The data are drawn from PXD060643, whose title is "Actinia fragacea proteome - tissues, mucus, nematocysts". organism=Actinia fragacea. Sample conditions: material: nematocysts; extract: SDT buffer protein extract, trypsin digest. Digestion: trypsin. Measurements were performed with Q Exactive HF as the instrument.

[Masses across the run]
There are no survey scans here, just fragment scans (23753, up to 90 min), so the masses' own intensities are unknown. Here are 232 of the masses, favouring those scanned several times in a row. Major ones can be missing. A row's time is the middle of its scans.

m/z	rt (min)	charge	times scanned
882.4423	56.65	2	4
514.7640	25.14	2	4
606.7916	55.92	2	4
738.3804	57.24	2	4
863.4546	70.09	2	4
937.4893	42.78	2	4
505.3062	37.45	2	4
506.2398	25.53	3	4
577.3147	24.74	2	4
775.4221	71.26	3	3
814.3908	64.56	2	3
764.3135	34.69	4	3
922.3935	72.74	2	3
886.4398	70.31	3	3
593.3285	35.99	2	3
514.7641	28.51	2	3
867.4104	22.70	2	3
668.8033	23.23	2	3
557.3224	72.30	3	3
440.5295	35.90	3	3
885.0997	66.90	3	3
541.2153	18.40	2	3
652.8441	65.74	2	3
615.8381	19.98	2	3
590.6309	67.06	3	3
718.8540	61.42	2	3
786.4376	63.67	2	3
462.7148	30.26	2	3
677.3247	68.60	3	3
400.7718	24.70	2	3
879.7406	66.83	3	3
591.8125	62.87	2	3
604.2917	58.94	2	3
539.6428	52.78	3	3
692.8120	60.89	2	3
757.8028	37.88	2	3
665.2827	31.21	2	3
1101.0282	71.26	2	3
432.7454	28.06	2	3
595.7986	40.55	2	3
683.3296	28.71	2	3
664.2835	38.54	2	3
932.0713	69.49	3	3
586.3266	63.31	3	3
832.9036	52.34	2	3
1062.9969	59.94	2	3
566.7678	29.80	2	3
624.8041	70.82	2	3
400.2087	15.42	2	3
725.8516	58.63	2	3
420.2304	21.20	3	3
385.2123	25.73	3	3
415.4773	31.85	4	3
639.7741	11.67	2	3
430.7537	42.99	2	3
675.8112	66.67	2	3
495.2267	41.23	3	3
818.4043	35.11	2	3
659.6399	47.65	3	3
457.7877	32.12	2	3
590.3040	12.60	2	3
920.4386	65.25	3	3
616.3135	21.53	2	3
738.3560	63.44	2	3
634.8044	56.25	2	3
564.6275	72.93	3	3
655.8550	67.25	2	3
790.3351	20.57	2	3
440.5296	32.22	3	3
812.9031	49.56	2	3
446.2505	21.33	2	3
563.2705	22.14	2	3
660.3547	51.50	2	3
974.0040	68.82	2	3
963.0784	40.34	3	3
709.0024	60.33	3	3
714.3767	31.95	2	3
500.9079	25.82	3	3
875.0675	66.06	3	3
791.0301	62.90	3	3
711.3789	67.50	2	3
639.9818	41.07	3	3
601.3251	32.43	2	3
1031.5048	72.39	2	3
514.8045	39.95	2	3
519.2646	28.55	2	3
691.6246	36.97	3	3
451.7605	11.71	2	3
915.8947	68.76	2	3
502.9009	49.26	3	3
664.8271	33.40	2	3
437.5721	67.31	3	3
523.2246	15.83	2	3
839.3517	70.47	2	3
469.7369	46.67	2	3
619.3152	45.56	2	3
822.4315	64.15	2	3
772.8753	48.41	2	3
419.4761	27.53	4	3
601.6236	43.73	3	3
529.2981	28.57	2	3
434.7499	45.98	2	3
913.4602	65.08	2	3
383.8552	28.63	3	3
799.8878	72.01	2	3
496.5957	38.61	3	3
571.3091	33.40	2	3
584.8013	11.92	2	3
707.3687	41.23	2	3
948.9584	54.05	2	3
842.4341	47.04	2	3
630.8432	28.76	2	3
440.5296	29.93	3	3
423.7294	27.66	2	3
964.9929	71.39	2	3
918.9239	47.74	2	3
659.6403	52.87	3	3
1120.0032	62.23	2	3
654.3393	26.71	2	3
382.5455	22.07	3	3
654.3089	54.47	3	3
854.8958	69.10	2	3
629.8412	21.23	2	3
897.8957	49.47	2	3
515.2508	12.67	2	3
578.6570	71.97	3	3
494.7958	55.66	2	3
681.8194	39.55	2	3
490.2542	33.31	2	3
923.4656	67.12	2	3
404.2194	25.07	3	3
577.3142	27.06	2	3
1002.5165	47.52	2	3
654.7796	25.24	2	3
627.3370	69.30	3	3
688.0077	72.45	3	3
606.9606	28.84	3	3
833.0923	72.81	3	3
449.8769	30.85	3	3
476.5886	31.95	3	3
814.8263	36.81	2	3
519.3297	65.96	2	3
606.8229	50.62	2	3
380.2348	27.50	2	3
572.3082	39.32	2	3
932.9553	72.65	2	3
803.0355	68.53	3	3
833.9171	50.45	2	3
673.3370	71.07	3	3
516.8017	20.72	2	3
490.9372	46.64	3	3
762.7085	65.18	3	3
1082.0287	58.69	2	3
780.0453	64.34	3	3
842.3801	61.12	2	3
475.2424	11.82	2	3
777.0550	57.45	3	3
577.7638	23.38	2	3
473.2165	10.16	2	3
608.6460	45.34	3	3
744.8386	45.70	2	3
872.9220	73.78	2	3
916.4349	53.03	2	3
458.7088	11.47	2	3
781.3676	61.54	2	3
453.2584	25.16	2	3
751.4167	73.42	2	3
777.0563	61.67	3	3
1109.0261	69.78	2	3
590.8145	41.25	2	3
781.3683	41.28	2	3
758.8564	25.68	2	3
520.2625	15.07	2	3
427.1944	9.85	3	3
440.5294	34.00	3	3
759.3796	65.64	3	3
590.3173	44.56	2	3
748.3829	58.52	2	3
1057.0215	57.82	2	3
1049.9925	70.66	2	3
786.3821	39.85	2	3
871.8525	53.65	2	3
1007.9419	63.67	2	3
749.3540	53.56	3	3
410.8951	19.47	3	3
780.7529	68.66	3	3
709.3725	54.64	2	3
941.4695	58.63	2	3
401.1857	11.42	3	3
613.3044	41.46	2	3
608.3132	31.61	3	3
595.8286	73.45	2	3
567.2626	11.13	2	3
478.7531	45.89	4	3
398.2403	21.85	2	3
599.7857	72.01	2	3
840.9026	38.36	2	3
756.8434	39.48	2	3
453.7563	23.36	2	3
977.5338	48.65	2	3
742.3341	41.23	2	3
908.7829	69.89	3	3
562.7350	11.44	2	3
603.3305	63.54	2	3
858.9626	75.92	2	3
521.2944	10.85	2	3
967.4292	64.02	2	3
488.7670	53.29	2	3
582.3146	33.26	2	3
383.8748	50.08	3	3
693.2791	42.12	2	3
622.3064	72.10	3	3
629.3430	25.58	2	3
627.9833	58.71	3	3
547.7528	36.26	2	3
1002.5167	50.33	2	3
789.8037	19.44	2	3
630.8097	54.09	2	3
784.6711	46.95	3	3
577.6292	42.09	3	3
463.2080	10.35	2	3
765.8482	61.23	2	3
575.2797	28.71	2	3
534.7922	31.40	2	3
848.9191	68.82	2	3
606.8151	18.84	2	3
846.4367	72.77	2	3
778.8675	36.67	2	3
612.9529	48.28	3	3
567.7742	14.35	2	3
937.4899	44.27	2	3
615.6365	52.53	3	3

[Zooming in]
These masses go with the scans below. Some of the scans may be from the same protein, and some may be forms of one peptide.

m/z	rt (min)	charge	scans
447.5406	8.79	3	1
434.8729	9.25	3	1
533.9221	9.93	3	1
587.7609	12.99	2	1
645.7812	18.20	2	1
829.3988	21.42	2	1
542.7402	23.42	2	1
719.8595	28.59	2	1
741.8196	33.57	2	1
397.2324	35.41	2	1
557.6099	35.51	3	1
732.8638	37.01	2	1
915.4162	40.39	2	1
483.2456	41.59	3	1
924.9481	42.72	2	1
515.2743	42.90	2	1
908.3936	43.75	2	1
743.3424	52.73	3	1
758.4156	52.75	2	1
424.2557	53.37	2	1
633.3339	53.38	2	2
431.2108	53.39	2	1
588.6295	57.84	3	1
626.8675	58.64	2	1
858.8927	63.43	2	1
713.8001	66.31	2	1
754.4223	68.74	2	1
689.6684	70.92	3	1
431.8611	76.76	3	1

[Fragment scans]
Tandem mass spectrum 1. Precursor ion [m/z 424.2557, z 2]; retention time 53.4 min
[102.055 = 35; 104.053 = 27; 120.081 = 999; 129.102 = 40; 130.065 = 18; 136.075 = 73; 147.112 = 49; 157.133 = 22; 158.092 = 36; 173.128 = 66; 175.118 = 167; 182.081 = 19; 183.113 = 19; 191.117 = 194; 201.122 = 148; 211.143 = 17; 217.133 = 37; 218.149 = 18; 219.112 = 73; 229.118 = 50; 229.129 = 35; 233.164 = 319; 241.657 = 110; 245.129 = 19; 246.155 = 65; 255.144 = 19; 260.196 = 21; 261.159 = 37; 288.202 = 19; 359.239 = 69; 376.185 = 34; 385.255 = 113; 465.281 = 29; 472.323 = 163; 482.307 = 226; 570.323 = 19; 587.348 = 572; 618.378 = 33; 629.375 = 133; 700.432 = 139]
What it could be: {"FLDILAR": "98%"}
Source protein: Xaa-Pro aminopeptidase 1-like (LOC116306636, A0A6P8J514, Actinia tenebrosa)
Peak assignments: 175.118 y1+, 246.155 y2+, 359.239 y3+, 472.323 y4+, 587.348 y5+, 700.432 y6+, 261.159 b2+, 376.185 b3+, 158.092 y1-NH3+, 229.129 y2-NH3+, 570.323 y5-NH3+, 233.164 a2+, 201.122 int(LD-CO), 229.118 int(LD), 120.081 imm(F)

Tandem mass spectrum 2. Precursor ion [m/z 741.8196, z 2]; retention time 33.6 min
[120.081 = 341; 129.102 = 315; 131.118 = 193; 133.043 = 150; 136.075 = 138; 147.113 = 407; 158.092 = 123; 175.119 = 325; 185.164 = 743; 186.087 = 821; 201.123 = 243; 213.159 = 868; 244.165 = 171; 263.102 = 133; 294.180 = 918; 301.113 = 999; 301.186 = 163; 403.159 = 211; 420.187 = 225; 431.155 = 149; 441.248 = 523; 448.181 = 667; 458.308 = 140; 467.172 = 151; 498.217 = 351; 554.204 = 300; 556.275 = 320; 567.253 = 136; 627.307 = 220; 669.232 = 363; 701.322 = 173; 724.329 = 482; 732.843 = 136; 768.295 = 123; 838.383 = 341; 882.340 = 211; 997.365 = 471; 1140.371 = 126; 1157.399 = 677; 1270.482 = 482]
What it could be: {"VLLC[Carbamidomethyl]DNVDSC[Carbamidomethyl]C[Carbamidomethyl]K": "99%"}
Source protein: D-3-phosphoglycerate dehydrogenase (LOC116306782, A0A6P8IZV0, Actinia tenebrosa)
Peak assignments: 147.113 y1+, 467.172 y3+, 554.204 y4+, 669.232 y5+, 768.295 y6+, 882.340 y7+, 997.365 y8+, 1157.399 y9+, 1270.482 y10+, 213.159 b2+, 129.102 y1-H2O+, 1140.371 y9-NH3+, 185.164 a2+, 133.043 imm(C(cam))

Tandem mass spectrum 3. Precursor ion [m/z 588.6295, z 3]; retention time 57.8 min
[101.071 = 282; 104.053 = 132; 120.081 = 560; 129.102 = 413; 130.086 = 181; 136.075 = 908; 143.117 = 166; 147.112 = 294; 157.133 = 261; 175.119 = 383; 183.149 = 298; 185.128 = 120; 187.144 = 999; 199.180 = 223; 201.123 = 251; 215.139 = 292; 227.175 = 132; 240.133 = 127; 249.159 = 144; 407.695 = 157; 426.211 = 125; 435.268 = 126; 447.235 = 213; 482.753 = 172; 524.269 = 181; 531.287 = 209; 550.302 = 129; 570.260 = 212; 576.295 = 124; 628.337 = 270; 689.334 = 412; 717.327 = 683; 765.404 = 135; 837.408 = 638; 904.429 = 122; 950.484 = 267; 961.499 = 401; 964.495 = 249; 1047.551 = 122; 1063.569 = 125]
What it could be: {"GRPSDGFPLGTEDFIR": "90%"}
Source protein: Ankyrin repeat and MYND domain-containing protein 2-like (LOC116305670, A0A6P8IZY0, Actinia tenebrosa)
Peak assignments: 175.119 y1+, 435.268 y3+, 550.302 y4+, 837.408 y7+, 950.484 y8+, 1047.551 y9+, 524.269 y9++, 570.260 b6+, 717.327 b7+, 407.695 b8++, 689.334 a7+, 120.081 imm(F)

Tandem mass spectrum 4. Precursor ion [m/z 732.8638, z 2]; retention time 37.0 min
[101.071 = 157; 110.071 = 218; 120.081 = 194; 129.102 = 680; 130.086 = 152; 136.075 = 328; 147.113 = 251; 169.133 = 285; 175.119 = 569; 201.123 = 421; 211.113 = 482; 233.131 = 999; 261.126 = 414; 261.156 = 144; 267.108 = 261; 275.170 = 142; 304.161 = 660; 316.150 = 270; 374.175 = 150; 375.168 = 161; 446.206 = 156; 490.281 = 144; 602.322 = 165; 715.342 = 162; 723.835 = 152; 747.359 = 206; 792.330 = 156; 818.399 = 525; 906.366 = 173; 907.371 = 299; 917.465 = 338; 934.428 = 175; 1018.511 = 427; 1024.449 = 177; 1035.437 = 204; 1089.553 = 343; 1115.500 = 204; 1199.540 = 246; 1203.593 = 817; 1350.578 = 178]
What it could be: {"M[Oxidation]INATVANTIDER via the M+1 peak": "99%"}
Source protein: Fimbrin (LOC116306387, A0A6P8J2J9, Actinia tenebrosa)
Peak assignments: 175.119 y1+, 304.161 y2+, 747.359 y6+, 818.399 y7+, 917.465 y8+, 1018.511 y9+, 1089.553 y10+, 1203.593 y11+, 261.126 b2+, 375.168 b3+, 446.206 b4+, 233.131 a2+, 201.123 int(TV)

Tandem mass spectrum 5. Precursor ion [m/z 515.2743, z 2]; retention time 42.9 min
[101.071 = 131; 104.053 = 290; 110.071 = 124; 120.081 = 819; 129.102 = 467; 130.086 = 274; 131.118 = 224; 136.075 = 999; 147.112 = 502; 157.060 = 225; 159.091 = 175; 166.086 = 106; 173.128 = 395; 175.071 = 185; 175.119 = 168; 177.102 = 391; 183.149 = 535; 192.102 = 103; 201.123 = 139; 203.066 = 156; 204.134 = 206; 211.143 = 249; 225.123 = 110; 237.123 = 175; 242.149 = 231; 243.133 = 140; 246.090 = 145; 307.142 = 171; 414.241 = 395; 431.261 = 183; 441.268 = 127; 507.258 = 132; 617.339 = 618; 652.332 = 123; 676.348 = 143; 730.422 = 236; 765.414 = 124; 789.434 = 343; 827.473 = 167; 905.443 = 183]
What it could be: {"SDPLWANVK": "99%"}
Source protein: Gelsolin-like protein 2 (LOC116299201, A0A6P8I6U1, Actinia tenebrosa)
Peak assignments: 147.112 y1+, 431.261 y4+, 617.339 y5+, 730.422 y6+, 827.473 y7+, 414.241 y7++, 203.066 b2+, 129.102 y1-H2O+, 130.086 y1-NH3+, 175.071 a2+, 159.091 imm(W)

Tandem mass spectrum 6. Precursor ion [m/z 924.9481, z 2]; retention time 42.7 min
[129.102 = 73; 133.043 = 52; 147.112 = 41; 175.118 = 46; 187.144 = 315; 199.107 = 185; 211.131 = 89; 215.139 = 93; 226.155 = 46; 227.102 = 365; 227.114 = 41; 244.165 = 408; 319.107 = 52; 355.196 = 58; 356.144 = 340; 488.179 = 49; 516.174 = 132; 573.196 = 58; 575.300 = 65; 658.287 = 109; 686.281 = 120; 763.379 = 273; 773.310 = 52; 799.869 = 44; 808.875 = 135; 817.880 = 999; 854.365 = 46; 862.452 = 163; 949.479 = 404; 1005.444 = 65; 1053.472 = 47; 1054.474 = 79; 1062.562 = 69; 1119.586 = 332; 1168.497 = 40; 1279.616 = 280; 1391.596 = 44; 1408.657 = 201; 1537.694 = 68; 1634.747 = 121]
What it could be: {"TLPEEC[Carbamidomethyl]GLSVSTTTEPK": "99%"}
Source protein: Zinc finger RNA-binding protein-like (LOC116290562, A0A6P8HAJ9, Actinia tenebrosa)
Peak assignments: 147.112 y1+, 244.165 y2+, 575.300 y5+, 763.379 y7+, 862.452 y8+, 949.479 y9+, 1062.562 y10+, 1119.586 y11+, 1279.616 y12+, 1408.657 y13+, 1537.694 y14+, 1634.747 y15+, 817.880 y15++, 215.139 b2+, 129.102 y1-H2O+, 226.155 y2-H2O+, 355.196 y3-H2O+, 808.875 y15-H2O++, 187.144 a2+, 199.107 int(PE-CO), 227.102 int(PE), 356.144 int(PEE), 516.174 int(PEEC[Carbamidomethyl]), 573.196 int(PEEC[Carbamidomethyl]G), 686.281 int(PEEC[Carbamidomethyl]GL), 133.043 imm(C(cam))

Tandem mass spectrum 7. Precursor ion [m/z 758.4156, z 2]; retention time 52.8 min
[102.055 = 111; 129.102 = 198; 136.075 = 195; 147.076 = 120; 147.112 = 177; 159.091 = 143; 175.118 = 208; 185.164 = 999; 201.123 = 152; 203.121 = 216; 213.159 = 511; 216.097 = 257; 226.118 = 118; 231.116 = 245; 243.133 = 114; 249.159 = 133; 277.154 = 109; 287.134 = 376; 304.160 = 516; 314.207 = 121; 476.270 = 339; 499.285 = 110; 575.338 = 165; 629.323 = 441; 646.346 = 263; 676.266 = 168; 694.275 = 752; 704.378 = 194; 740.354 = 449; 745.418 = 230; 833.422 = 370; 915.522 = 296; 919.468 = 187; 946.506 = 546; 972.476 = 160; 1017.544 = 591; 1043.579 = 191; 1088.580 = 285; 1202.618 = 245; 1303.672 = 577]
What it could be: {"VITNAALEEVSLEK": "99%"}
Source protein: Uncharacterized protein LOC116299189 (LOC116299189, A0A6P8ICU6, Actinia tenebrosa)
Peak assignments: 147.112 y1+, 476.270 y4+, 575.338 y5+, 704.378 y6+, 833.422 y7+, 946.506 y8+, 1017.544 y9+, 1088.580 y10+, 1202.618 y11+, 1303.672 y12+, 213.159 b2+, 314.207 b3+, 499.285 b5+, 129.102 y1-H2O+, 185.164 a2+, 201.123 int(SL), 216.097 int(TN), 243.133 int(LE), 287.134 int(TNA), 102.055 imm(E)

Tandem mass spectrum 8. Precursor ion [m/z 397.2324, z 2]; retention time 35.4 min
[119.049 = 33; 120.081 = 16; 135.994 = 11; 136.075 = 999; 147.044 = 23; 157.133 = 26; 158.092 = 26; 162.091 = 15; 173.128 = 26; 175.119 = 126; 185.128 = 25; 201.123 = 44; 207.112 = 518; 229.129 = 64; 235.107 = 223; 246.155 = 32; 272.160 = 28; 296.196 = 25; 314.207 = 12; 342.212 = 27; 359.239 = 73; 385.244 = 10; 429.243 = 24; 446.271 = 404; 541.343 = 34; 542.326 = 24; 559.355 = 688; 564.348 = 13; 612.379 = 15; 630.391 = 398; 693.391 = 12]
What it could be: {"YALSLAR": "99%"}
Source protein: Fimbrin (LOC116306387, A0A6P8J2J9, Actinia tenebrosa)
Peak assignments: 175.119 y1+, 246.155 y2+, 359.239 y3+, 446.271 y4+, 559.355 y5+, 630.391 y6+, 235.107 b2+, 158.092 y1-NH3+, 229.129 y2-NH3+, 342.212 y3-NH3+, 429.243 y4-NH3+, 541.343 y5-H2O+, 542.326 y5-NH3+, 612.379 y6-H2O+, 207.112 a2+, 157.133 int(AL-CO), 173.128 int(LS-CO), 185.128 int(AL), 201.123 int(LS), 272.160 int(ALS), 296.196 int(LSL-H2O), 314.207 int(LSL), 385.244 int(ALSL), 136.075 imm(Y)

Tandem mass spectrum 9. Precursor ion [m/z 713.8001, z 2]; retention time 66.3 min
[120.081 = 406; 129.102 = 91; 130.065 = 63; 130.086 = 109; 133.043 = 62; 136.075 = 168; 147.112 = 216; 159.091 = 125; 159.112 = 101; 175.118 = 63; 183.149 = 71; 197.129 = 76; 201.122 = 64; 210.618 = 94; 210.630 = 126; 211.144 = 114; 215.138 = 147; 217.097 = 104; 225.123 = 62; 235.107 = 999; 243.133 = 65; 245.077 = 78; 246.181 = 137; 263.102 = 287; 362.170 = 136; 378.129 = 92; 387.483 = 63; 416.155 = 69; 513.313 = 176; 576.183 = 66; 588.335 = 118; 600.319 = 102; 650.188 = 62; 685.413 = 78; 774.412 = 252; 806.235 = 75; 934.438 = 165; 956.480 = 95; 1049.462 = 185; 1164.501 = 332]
What it could be: {"DFDDC[Carbamidomethyl]WNDIVK": "99%"}
Source protein: Utrophin-like isoform X1 (LOC116303924, A0A6P8IRC9, Actinia tenebrosa)
Peak assignments: 147.112 y1+, 246.181 y2+, 588.335 y5+, 774.412 y6+, 934.438 y7+, 1049.462 y8+, 1164.501 y9+, 263.102 b2+, 378.129 b3+, 129.102 y1-H2O+, 130.086 y1-NH3+, 235.107 a2+, 416.155 int(WND), 576.183 int(DC[Carbamidomethyl]WN), 120.081 imm(F), 133.043 imm(C(cam)), 159.091 imm(W)

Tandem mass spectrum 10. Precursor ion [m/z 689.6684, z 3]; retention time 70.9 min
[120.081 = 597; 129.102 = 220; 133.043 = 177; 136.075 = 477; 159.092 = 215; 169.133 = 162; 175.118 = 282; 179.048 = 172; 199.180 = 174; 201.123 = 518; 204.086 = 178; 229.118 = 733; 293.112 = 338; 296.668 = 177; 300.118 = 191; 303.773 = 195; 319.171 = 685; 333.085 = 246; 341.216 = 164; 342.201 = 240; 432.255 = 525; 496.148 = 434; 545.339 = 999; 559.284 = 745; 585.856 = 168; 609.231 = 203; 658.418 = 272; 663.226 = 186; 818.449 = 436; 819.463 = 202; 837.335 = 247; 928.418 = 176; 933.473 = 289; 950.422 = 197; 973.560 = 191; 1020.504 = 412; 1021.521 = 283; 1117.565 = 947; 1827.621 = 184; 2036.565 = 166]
What it could be: {"VEIYGC[Carbamidomethyl]DLPSDC[Carbamidomethyl]ILIGSR": "99%"}
Source protein: Sushi, von Willebrand factor type A, EGF and pentraxin domain-containing protein 1-like (LOC116287626, A0A6P8H3J4, Actinia tenebrosa)
Peak assignments: 175.118 y1+, 319.171 y3+, 432.255 y4+, 545.339 y5+, 658.418 y6+, 818.449 y7+, 933.473 y8+, 1020.504 y9+, 1117.565 y10+, 559.284 y10++, 229.118 b2+, 342.201 b3+, 837.335 b7+, 950.422 b8+, 201.123 a2+, 300.118 int(PSD), 333.085 int(GC[Carbamidomethyl]D), 496.148 int(YGC[Carbamidomethyl]D), 133.043 imm(C(cam)), 136.075 imm(Y)

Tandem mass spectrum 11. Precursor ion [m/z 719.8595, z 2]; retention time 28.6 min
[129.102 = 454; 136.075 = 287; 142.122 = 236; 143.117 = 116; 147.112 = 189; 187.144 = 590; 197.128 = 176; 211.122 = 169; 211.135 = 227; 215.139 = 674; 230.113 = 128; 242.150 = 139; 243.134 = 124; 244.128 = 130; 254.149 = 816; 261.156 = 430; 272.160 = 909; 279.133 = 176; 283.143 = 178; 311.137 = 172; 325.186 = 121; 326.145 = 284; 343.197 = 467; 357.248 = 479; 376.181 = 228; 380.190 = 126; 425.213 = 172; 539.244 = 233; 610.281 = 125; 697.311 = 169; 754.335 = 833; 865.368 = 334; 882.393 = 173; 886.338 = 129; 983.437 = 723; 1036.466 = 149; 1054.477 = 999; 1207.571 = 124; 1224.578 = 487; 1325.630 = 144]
What it could be: {"ITGLATQGSAYDNK": "99%"}
Source protein: Sushi, von Willebrand factor type A, EGF and pentraxin domain-containing protein 1-like (LOC116287626, A0A6P8H3J4, Actinia tenebrosa)
Peak assignments: 147.112 y1+, 261.156 y2+, 376.181 y3+, 539.244 y4+, 610.281 y5+, 697.311 y6+, 754.335 y7+, 882.393 y8+, 983.437 y9+, 1054.477 y10+, 1224.578 y12+, 1325.630 y13+, 215.139 b2+, 272.160 b3+, 129.102 y1-H2O+, 244.128 y2-NH3+, 865.368 y8-NH3+, 1036.466 y10-H2O+, 197.128 b2-H2O+, 254.149 b3-H2O+, 187.144 a2+, 230.113 int(TQ), 242.150 int(GLA), 343.197 int(TGLA), 136.075 imm(Y)

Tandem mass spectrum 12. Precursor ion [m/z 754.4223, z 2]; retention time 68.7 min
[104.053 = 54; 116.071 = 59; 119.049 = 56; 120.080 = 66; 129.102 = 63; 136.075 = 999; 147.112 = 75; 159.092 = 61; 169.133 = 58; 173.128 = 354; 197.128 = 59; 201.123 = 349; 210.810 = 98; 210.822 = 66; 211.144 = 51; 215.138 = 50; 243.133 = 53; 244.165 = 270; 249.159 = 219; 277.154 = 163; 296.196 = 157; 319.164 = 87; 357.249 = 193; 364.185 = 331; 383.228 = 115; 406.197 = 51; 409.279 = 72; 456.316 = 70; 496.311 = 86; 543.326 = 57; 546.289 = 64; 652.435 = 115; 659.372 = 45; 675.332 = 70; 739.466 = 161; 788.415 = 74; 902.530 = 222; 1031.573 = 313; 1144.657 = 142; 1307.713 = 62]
What it could be: {"SLYLEYSPVVLPK": "99%"}
Source protein: Xaa-Pro aminopeptidase 1-like (LOC116306636, A0A6P8J514, Actinia tenebrosa)
Peak assignments: 147.112 y1+, 244.165 y2+, 357.249 y3+, 456.316 y4+, 652.435 y6+, 739.466 y7+, 902.530 y8+, 1031.573 y9+, 1144.657 y10+, 1307.713 y11+, 201.123 b2+, 364.185 b3+, 129.102 y1-H2O+, 173.128 a2+, 169.133 int(PV-CO), 197.128 int(PV), 211.144 int(LP), 215.138 int(LE-CO), 243.133 int(LE), 249.159 int(LY-CO), 277.154 int(LY), 296.196 int(PVV), 383.228 int(SPVV), 406.197 int(YLE), 409.279 int(PVVL), 136.075 imm(Y)

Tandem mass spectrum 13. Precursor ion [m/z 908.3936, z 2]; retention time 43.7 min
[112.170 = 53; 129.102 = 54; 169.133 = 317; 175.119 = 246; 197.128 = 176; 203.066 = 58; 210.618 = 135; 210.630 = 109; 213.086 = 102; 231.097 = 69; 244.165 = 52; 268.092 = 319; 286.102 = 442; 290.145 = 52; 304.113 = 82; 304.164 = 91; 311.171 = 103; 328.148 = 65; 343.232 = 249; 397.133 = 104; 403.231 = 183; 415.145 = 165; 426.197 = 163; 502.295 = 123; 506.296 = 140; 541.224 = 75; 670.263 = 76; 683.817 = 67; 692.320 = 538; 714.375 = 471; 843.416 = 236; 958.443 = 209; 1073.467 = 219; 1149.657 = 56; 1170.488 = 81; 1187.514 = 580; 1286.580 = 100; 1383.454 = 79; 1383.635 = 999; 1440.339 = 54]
What it could be: {"DSTEPVNDDEPDVLDR": "99%"}
Source protein: Zinc finger RNA-binding protein-like (LOC116290562, A0A6P8HAJ9, Actinia tenebrosa)
Peak assignments: 175.119 y1+, 290.145 y2+, 403.231 y3+, 502.295 y4+, 714.375 y6+, 843.416 y7+, 958.443 y8+, 1073.467 y9+, 1187.514 y10+, 1286.580 y11+, 1383.635 y12+, 692.320 y12++, 203.066 b2+, 304.113 b3+, 1170.488 y10-NH3+, 286.102 b3-H2O+, 415.145 b4-H2O+, 169.133 int(PV-CO), 197.128 int(PV), 213.086 int(PD), 231.097 int(TE), 311.171 int(PVN), 328.148 int(TEP), 426.197 int(PVND), 541.224 int(PVNDD), 670.263 int(PVNDDE)

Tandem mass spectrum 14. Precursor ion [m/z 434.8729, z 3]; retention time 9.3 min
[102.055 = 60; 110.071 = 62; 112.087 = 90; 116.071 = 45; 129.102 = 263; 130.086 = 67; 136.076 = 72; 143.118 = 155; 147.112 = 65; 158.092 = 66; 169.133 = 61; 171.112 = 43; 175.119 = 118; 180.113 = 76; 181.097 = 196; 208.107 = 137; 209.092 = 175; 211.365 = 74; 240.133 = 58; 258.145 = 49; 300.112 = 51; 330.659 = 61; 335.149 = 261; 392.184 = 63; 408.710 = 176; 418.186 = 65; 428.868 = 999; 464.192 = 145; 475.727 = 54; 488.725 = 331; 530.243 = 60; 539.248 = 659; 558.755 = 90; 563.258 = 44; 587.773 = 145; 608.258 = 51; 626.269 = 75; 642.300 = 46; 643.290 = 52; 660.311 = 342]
What it could be: {"QPTC[Carbamidomethyl]RPVEC[Carbamidomethyl]R": "99%"}
Source protein: Sushi, von Willebrand factor type A, EGF and pentraxin domain-containing protein 1-like (LOC116287626, A0A6P8H3J4, Actinia tenebrosa)
Peak assignments: 175.119 y1+, 335.149 y2+, 464.192 y3+, 563.258 y4+, 660.311 y5+, 330.659 y5++, 408.710 y6++, 488.725 y7++, 539.248 y8++, 587.773 y9++, 392.184 y9+++, 643.290 b5+, 158.092 y1-NH3+, 642.300 y5-H2O+, 530.243 y8-H2O++, 208.107 b2-H2O+, 209.092 b2-NH3+, 626.269 b5-NH3+, 475.727 b8-H2O++, 428.868 precursor-H2O+++, 418.186 int(TC[Carbamidomethyl]R), 102.055 imm(E), 112.087 imm(R-NH3)

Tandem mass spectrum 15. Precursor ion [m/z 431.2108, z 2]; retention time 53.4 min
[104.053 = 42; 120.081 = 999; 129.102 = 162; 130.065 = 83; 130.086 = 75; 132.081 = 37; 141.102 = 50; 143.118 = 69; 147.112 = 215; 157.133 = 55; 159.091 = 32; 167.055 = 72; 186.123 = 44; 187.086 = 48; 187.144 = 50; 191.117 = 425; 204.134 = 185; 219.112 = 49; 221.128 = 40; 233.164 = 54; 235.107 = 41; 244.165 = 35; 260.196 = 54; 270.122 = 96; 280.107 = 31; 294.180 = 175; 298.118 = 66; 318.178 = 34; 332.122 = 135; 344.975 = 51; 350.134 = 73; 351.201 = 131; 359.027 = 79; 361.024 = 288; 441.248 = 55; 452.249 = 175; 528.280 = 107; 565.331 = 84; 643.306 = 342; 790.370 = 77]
What it could be: {"AFDSFFK": "99%"}
Source protein: Pre-mRNA-processing factor 39 (LOC116294359, A0A6P8HYW6, Actinia tenebrosa)
Peak assignments: 147.112 y1+, 294.180 y2+, 441.248 y3+, 528.280 y4+, 643.306 y5+, 790.370 y6+, 219.112 b2+, 129.102 y1-H2O+, 130.086 y1-NH3+, 191.117 a2+, 235.107 int(SF), 332.122 int(FDS-H2O), 350.134 int(FDS), 120.081 imm(F)

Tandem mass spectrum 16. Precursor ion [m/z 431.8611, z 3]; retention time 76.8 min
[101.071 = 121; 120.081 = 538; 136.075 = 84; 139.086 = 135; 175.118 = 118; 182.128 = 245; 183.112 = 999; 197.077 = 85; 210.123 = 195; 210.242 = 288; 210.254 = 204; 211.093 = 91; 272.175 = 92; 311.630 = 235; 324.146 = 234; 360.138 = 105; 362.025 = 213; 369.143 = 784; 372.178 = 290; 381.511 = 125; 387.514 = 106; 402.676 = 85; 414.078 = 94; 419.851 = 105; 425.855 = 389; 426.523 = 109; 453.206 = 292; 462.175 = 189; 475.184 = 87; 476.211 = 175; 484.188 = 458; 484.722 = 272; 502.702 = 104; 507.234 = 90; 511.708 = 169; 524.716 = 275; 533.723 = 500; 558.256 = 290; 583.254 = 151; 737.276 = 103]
What it could be: no confident match

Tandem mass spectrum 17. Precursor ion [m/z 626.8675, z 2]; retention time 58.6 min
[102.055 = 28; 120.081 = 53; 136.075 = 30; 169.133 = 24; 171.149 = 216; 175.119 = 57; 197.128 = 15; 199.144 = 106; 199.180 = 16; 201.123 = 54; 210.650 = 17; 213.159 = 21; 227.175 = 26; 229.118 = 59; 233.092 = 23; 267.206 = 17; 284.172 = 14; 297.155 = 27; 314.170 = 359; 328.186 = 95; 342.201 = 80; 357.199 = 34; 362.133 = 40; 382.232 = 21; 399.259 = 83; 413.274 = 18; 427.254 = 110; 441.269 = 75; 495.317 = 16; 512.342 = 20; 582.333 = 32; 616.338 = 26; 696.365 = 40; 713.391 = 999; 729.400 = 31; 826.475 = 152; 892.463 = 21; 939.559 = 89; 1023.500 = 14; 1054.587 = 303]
What it could be: {"VVDLLPAQLER": "99%"}
Source protein: Zinc finger RNA-binding protein-like (LOC116290562, A0A6P8HAJ9, Actinia tenebrosa)
Peak assignments: 175.119 y1+, 616.338 y5+, 713.391 y6+, 357.199 y6++, 826.475 y7+, 939.559 y8+, 1054.587 y9+, 199.144 b2+, 314.170 b3+, 427.254 b4+, 696.365 y6-NH3+, 171.149 a2+, 399.259 a4+, 199.180 int(LL-CO), 201.123 int(DL-CO), 227.175 int(LL), 229.118 int(DL), 297.155 int(PAQ), 328.186 int(VDL), 342.201 int(DLL), 441.269 int(VDLL), 102.055 imm(E)

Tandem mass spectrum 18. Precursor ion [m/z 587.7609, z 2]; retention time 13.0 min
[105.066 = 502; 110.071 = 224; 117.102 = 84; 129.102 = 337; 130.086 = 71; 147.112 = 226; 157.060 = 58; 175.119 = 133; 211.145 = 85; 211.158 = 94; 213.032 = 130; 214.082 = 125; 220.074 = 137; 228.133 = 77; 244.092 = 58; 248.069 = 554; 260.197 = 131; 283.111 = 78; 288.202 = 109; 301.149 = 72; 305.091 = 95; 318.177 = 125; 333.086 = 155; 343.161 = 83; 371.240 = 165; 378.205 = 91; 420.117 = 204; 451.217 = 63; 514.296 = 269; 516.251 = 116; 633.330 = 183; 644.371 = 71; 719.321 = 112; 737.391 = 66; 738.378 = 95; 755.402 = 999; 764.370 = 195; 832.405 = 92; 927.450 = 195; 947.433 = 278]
What it could be: {"SC[Carbamidomethyl]GDPGSPVNGK": "99%"}
Source protein: Sushi, von Willebrand factor type A, EGF and pentraxin domain-containing protein 1-like (LOC116287626, A0A6P8H3J4, Actinia tenebrosa)
Peak assignments: 147.112 y1+, 318.177 y3+, 514.296 y5+, 755.402 y8+, 378.205 y8++, 927.450 y10+, 248.069 b2+, 305.091 b3+, 420.117 b4+, 129.102 y1-H2O+, 130.086 y1-NH3+, 301.149 y3-NH3+, 737.391 y8-H2O+, 738.378 y8-NH3+, 220.074 a2+, 333.086 int(C[Carbamidomethyl]GD)

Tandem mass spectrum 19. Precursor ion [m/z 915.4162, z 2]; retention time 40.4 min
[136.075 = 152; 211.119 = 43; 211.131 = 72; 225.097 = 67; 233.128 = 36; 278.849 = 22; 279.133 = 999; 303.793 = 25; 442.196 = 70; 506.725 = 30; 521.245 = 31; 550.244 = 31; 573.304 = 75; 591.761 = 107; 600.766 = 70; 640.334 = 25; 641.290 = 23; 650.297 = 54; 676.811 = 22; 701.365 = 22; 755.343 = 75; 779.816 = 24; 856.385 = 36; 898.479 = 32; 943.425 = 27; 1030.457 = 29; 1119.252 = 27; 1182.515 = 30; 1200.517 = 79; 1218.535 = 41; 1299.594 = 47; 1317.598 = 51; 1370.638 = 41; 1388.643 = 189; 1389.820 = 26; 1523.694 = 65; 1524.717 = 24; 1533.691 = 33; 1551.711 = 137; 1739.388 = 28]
What it could be: {"SHPAQAYTSSSTVAYPY": "99%"}
Source protein: Zinc finger RNA-binding protein-like (LOC116290562, A0A6P8HAJ9, Actinia tenebrosa)
Peak assignments: 279.133 y2+, 442.196 y3+, 225.097 b2+, 521.245 b5+, 755.343 b7+, 856.385 b8+, 943.425 b9+, 1030.457 b10+, 1218.535 b12+, 1317.598 b13+, 1388.643 b14+, 1551.711 b15+, 506.725 b10-H2O++, 550.244 b11-H2O++, 1200.517 b12-H2O+, 600.766 b12-H2O++, 1299.594 b13-H2O+, 650.297 b13-H2O++, 1370.638 b14-H2O+, 1533.691 b15-H2O+, 136.075 imm(Y)

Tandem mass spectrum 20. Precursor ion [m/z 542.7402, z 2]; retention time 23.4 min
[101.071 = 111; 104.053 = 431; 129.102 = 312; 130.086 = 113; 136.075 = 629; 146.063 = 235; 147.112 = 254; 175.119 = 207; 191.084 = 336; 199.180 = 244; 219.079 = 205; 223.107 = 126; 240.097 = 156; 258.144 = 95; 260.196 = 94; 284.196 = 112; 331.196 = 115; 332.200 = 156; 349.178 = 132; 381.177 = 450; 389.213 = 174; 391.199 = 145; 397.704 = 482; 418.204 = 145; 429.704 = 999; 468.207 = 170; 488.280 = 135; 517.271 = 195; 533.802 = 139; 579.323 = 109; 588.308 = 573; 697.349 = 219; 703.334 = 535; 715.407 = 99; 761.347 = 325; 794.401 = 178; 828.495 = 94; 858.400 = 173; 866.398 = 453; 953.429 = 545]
What it could be: {"MSYDAVNER": "99%"}
Source protein: Mammalian ependymin-related protein 1-like (LOC116299597, A0A6P8IDB8, Actinia tenebrosa)
Peak assignments: 175.119 y1+, 418.204 y3+, 517.271 y4+, 588.308 y5+, 703.334 y6+, 866.398 y7+, 953.429 y8+, 219.079 b2+, 191.084 a2+, 104.053 imm(M), 136.075 imm(Y)

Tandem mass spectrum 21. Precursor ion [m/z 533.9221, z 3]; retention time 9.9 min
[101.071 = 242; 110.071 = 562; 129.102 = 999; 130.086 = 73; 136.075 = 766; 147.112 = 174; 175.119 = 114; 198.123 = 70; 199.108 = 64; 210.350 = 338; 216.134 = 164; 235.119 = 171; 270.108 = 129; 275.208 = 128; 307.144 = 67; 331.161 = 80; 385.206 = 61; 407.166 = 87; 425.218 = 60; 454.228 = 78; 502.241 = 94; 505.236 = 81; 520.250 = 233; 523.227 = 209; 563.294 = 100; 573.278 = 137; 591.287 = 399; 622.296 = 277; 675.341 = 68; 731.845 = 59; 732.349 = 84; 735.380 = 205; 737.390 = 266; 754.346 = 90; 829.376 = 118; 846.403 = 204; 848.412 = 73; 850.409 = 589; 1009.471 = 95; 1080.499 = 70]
What it could be: {"HPGDIAYGNNNGDKK": "99%"}
Source protein: Sushi, von Willebrand factor type A, EGF and pentraxin domain-containing protein 1-like (LOC116287626, A0A6P8H3J4, Actinia tenebrosa)
Peak assignments: 147.112 y1+, 275.208 y2+, 675.341 y6+, 846.403 y8+, 1009.471 y9+, 505.236 y9++, 1080.499 y10+, 731.845 y14++, 235.119 b2+, 407.166 b4+, 520.250 b5+, 591.287 b6+, 754.346 b7+, 129.102 y1-H2O+, 130.086 y1-NH3+, 829.376 y8-NH3+, 502.241 b5-H2O+, 573.278 b6-H2O+, 563.294 a6+, 270.108 int(PGD), 454.228 int(PGDIA), 110.071 imm(H), 136.075 imm(Y), 732.349 y14++ iso1

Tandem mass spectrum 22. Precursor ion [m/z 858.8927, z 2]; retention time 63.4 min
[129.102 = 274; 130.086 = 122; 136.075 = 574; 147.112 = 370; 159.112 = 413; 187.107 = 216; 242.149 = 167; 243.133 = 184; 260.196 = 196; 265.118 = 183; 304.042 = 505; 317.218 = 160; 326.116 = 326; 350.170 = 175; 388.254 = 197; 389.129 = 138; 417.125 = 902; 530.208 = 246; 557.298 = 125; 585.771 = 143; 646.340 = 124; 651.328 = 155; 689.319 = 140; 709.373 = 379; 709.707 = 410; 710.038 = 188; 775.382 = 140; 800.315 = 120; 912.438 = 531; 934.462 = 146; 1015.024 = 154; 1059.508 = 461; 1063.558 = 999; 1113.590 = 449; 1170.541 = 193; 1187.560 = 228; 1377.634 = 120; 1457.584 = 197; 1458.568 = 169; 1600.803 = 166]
What it could be: {"C[Pyro-carbamidomethyl]C[Carbamidomethyl]LLQFHEEEAGLK": "90%"}
Source protein: Gelsolin-like protein 2 (LOC116299201, A0A6P8I6U1, Actinia tenebrosa)
Peak assignments: 147.112 y1+, 260.196 y2+, 317.218 y3+, 388.254 y4+, 646.340 y6+, 775.382 y7+, 912.438 y8+, 1059.508 y9+, 1187.560 y10+, 304.042 b2+, 417.125 b3+, 530.208 b4+, 1457.584 b12+, 129.102 y1-H2O+, 130.086 y1-NH3+, 1170.541 y10-NH3+, 585.771 y10-NH3++, 389.129 a3+, 242.149 int(LQ)

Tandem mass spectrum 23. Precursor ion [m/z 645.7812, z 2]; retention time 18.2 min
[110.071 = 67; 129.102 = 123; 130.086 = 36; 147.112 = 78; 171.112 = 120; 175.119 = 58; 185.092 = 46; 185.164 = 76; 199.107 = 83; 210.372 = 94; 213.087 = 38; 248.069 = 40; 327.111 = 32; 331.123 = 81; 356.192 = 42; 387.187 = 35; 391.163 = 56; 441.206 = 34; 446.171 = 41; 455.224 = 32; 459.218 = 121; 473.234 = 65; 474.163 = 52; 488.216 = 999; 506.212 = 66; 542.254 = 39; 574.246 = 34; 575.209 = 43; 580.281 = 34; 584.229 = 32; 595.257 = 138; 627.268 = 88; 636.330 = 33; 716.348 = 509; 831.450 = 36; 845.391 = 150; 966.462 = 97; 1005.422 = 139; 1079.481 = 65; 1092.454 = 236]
What it could be: {"TPSC[Carbamidomethyl]EPINC[Carbamidomethyl]GR": "99%"}
Source protein: Sushi, von Willebrand factor type A, EGF and pentraxin domain-containing protein 1-like (LOC116287626, A0A6P8H3J4, Actinia tenebrosa)
Peak assignments: 175.119 y1+, 506.212 y4+, 716.348 y6+, 845.391 y7+, 1005.422 y8+, 1092.454 y9+, 595.257 y10++, 199.107 b2+, 446.171 b4+, 575.209 b5+, 171.112 a2+, 474.163 int(PSC[Carbamidomethyl]E)

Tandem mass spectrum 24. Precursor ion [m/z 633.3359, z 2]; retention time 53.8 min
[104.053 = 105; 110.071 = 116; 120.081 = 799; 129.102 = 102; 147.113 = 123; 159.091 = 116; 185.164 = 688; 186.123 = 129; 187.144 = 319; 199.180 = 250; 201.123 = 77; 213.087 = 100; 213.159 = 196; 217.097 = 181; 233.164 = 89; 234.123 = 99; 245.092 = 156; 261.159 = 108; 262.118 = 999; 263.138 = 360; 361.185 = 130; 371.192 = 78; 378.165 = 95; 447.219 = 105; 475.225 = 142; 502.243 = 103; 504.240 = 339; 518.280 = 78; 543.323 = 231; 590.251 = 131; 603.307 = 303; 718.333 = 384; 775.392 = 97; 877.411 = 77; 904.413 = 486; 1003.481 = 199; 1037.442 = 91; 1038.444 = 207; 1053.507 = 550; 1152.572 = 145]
What it could be: {"IVGSDYLEEIK": "90%"}
Source protein: Zinc finger RNA-binding protein-like (LOC116290562, A0A6P8HAJ9, Actinia tenebrosa)
Peak assignments: 147.113 y1+, 518.280 y4+, 1053.507 y9+, 1152.572 y10+, 213.159 b2+, 129.102 y1-H2O+, 185.164 a2+
Further peaks fit a co-eluting peptide: FNVWDVGGQDK (2+, m/z 632.80): 262.118 b2+, 361.185 b3+, 447.219 y4+, 504.240 y5+, 603.307 y6+, 718.333 y7+, 904.413 y8+, 1003.481 y9+

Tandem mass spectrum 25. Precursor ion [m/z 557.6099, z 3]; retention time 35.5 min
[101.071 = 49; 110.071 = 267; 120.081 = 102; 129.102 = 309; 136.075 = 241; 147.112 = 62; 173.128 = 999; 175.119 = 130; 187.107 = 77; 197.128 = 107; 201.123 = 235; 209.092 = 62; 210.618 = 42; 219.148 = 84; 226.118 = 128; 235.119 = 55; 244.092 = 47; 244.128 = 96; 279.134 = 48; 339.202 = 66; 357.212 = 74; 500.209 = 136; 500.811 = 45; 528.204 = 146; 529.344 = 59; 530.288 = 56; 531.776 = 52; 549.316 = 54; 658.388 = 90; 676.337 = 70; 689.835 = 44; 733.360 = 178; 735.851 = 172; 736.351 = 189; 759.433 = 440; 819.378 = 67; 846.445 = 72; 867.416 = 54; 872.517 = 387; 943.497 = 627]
What it could be: {"SLSSSEHPLGPGEAFR": "90%"}
Source protein: Zinc finger RNA-binding protein-like (LOC116290562, A0A6P8HAJ9, Actinia tenebrosa)
Peak assignments: 175.119 y1+, 676.337 y6+, 733.360 y7+, 846.445 y8+, 943.497 y9+, 735.851 y14++, 201.123 b2+, 531.776 y10-H2O++, 173.128 a2+, 235.119 int(HP), 110.071 imm(H), 120.081 imm(F), 736.351 y14++ iso1

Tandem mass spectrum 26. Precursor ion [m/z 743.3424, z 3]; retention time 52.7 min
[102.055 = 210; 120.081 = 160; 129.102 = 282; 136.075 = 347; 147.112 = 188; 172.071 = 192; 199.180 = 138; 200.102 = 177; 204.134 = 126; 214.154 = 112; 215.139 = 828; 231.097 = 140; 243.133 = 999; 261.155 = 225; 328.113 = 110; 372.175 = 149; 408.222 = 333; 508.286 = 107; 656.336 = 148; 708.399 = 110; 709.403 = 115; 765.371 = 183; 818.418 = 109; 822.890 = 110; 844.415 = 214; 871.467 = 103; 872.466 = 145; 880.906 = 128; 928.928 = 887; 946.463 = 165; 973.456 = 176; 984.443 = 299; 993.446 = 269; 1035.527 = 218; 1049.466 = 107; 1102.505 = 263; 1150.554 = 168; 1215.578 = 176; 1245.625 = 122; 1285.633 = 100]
What it could be: {"LEEPDDGEKIEETSTFFGGK": "90%"}
Source protein: Sushi, von Willebrand factor type A, EGF and pentraxin domain-containing protein 1-like (LOC116287626, A0A6P8H3J4, Actinia tenebrosa)
Peak assignments: 147.112 y1+, 204.134 y2+, 261.155 y3+, 408.222 y4+, 656.336 y6+, 844.415 y8+, 973.456 y9+, 1102.505 y10+, 1215.578 y11+, 765.371 y14++, 822.890 y15++, 928.928 y17++, 993.446 y18++, 243.133 b2+, 372.175 b3+, 984.443 b17++, 129.102 y1-H2O+, 1049.466 y19-NH3++, 215.139 a2+, 231.097 int(ET), 328.113 int(PDD), 102.055 imm(E), 120.081 imm(F)

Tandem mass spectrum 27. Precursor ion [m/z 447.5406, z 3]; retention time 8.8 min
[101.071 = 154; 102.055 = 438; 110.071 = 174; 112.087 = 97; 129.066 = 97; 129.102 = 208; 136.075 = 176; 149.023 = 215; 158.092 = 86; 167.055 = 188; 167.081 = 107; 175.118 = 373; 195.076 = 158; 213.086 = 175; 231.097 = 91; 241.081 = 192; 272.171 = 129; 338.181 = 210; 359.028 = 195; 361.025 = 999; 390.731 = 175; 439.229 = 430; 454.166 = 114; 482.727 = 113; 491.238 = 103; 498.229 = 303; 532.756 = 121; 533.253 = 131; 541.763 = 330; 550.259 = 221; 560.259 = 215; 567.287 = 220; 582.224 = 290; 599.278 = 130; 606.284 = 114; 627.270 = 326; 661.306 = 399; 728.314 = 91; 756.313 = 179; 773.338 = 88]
What it could be: {"EETREEQTYR": "99%"}
Source protein: Fimbrin (LOC116306387, A0A6P8J2J9, Actinia tenebrosa)
Peak assignments: 175.118 y1+, 338.181 y2+, 439.229 y3+, 567.287 y4+, 491.238 y7++, 541.763 y8++, 606.284 y9++, 158.092 y1-NH3+, 550.259 y4-NH3+, 482.727 y7-NH3++, 532.756 y8-H2O++, 533.253 y8-NH3++, 241.081 b2-H2O+, 498.229 b4-H2O+, 627.270 b5-H2O+, 756.313 b6-H2O+, 102.055 a1+, 231.097 a2+, 101.071 imm(Q), 112.087 imm(R-NH3), 136.075 imm(Y)

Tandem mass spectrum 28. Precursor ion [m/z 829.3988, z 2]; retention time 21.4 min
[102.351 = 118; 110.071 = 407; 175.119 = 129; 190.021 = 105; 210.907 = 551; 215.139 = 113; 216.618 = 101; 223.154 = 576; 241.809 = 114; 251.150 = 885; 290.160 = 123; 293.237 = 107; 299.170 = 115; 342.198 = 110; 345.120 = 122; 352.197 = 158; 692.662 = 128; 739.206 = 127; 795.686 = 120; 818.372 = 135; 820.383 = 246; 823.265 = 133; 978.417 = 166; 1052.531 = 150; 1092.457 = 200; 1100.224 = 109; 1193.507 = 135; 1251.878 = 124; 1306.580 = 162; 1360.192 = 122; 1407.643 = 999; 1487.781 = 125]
What it could be: {"HLTLTNC[Carbamidomethyl]QC[Carbamidomethyl]QQVR": "99%"}
Source protein: Uncharacterized protein LOC116299189 (LOC116299189, A0A6P8ICU6, Actinia tenebrosa)
Peak assignments: 175.119 y1+, 978.417 y7+, 1092.457 y8+, 1193.507 y9+, 1306.580 y10+, 1407.643 y11+, 251.150 b2+, 352.197 b3+, 223.154 a2+, 820.383 precursor-H2O++, 215.139 int(LT), 110.071 imm(H)

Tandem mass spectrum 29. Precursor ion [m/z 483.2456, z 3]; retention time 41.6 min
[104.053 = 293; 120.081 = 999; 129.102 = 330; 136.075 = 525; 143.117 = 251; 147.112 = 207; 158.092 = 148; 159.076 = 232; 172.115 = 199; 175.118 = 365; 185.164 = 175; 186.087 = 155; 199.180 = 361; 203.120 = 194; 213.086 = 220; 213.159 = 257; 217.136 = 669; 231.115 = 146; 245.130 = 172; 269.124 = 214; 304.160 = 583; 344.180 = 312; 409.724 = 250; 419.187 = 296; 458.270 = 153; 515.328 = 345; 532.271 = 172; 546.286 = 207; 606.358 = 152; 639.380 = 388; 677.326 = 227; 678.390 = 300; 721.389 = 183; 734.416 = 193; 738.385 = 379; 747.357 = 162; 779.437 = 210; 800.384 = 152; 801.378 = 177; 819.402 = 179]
What it could be: {"MINATVANTIDER": "99%"}
Source protein: Fimbrin (LOC116306387, A0A6P8J2J9, Actinia tenebrosa)
Peak assignments: 175.118 y1+, 304.160 y2+, 419.187 y3+, 532.271 y4+, 747.357 y6+, 245.130 b2+, 158.092 y1-NH3+, 800.384 y7-H2O+, 801.378 y7-NH3+, 217.136 a2+, 104.053 imm(M)

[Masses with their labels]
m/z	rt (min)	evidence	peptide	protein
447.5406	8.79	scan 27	EETREEQTYR	Fimbrin (A0A6P8J2J9)
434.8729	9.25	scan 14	QPTC[Carbamidomethyl]RPVEC[Carbamidomethyl]R	Sushi, von Willebrand factor type A, EGF and pentraxin domain-containing protein 1-like (A0A6P8H3J4)
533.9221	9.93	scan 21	HPGDIAYGNNNGDKK	Sushi, von Willebrand factor type A, EGF and pentraxin domain-containing protein 1-like (A0A6P8H3J4)
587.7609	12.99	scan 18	SC[Carbamidomethyl]GDPGSPVNGK	Sushi, von Willebrand factor type A, EGF and pentraxin domain-containing protein 1-like (A0A6P8H3J4)
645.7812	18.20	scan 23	TPSC[Carbamidomethyl]EPINC[Carbamidomethyl]GR	Sushi, von Willebrand factor type A, EGF and pentraxin domain-containing protein 1-like (A0A6P8H3J4)
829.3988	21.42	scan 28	HLTLTNC[Carbamidomethyl]QC[Carbamidomethyl]QQVR	Uncharacterized protein LOC116299189 (A0A6P8ICU6)
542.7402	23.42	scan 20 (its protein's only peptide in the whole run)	MSYDAVNER	Mammalian ependymin-related protein 1-like (A0A6P8IDB8) (rests on one peptide)
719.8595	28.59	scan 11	ITGLATQGSAYDNK	Sushi, von Willebrand factor type A, EGF and pentraxin domain-containing protein 1-like (A0A6P8H3J4)
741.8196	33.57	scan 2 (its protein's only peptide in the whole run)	VLLC[Carbamidomethyl]DNVDSC[Carbamidomethyl]C[Carbamidomethyl]K	D-3-phosphoglycerate dehydrogenase (A0A6P8IZV0) (rests on one peptide)
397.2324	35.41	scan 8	YALSLAR	Fimbrin (A0A6P8J2J9)
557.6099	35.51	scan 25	SLSSSEHPLGPGEAFR	Zinc finger RNA-binding protein-like (A0A6P8HAJ9)
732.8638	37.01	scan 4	M[Oxidation]INATVANTIDER via the M+1 peak	Fimbrin (A0A6P8J2J9)
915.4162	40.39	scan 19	SHPAQAYTSSSTVAYPY	Zinc finger RNA-binding protein-like (A0A6P8HAJ9)
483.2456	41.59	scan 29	MINATVANTIDER	Fimbrin (A0A6P8J2J9)
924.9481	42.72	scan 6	TLPEEC[Carbamidomethyl]GLSVSTTTEPK	Zinc finger RNA-binding protein-like (A0A6P8HAJ9)
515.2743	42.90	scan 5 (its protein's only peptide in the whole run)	SDPLWANVK	Gelsolin-like protein 2 (A0A6P8I6U1) (rests on one peptide)
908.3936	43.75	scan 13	DSTEPVNDDEPDVLDR	Zinc finger RNA-binding protein-like (A0A6P8HAJ9)
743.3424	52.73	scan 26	LEEPDDGEKIEETSTFFGGK	Sushi, von Willebrand factor type A, EGF and pentraxin domain-containing protein 1-like (A0A6P8H3J4)
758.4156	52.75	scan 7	VITNAALEEVSLEK	Uncharacterized protein LOC116299189 (A0A6P8ICU6)
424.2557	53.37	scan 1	FLDILAR	Xaa-Pro aminopeptidase 1-like (A0A6P8J514)
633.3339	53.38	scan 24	IVGSDYLEEIK	Zinc finger RNA-binding protein-like (A0A6P8HAJ9)
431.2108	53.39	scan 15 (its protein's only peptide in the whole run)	AFDSFFK	Pre-mRNA-processing factor 39 (A0A6P8HYW6) (rests on one peptide)
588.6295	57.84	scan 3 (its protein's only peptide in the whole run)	GRPSDGFPLGTEDFIR	Ankyrin repeat and MYND domain-containing protein 2-like (A0A6P8IZY0) (rests on one peptide)
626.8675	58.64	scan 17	VVDLLPAQLER	Zinc finger RNA-binding protein-like (A0A6P8HAJ9)
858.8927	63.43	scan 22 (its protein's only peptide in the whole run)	C[Pyro-carbamidomethyl]C[Carbamidomethyl]LLQFHEEEAGLK	Gelsolin-like protein 2 (A0A6P8I6U1) (rests on one peptide)
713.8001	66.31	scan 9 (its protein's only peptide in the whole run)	DFDDC[Carbamidomethyl]WNDIVK	Utrophin-like isoform X1 (A0A6P8IRC9) (rests on one peptide)
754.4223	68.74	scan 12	SLYLEYSPVVLPK	Xaa-Pro aminopeptidase 1-like (A0A6P8J514)
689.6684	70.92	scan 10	VEIYGC[Carbamidomethyl]DLPSDC[Carbamidomethyl]ILIGSR	Sushi, von Willebrand factor type A, EGF and pentraxin domain-containing protein 1-like (A0A6P8H3J4)
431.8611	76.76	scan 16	unknown	-

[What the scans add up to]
- Scans 1 and 12: 2 peptides of Xaa-Pro aminopeptidase 1-like (LOC116306636, A0A6P8J514, Actinia tenebrosa). These scans cover residues 365-377 and 527-533 of its 709 residues.
- Scans 4, 8, 27 and 29: 3 peptides of Fimbrin (LOC116306387, A0A6P8J2J9, Actinia tenebrosa). These scans cover residues 200-212, 427-436 and 622-628 of its 676 residues.
- Scans 5 and 22: 2 peptides of Gelsolin-like protein 2 (LOC116299201, A0A6P8I6U1, Actinia tenebrosa). These scans cover residues 38-46 and 179-192 of its 397 residues.
- Scans 6, 13, 17, 19, 24 and 25: 6 peptides of Zinc finger RNA-binding protein-like (LOC116290562, A0A6P8HAJ9, Actinia tenebrosa). These scans cover residues 187-203, 486-496, 790-800, 810-826, 840-855 and 913-928 of its 1055 residues.
- Scans 7 and 28: 2 peptides of Uncharacterized protein LOC116299189 (LOC116299189, A0A6P8ICU6, Actinia tenebrosa). These scans cover residues 201-214 and 249-261 of its 356 residues.
- Scans 10, 11, 14, 18, 21, 23 and 26: 7 peptides of Sushi, von Willebrand factor type A, EGF and pentraxin domain-containing protein 1-like (LOC116287626, A0A6P8H3J4, Actinia tenebrosa). These scans cover residues 134-148, 253-264, 304-334, 539-548, 1409-1422 and 1493-1510 of its 2737 residues.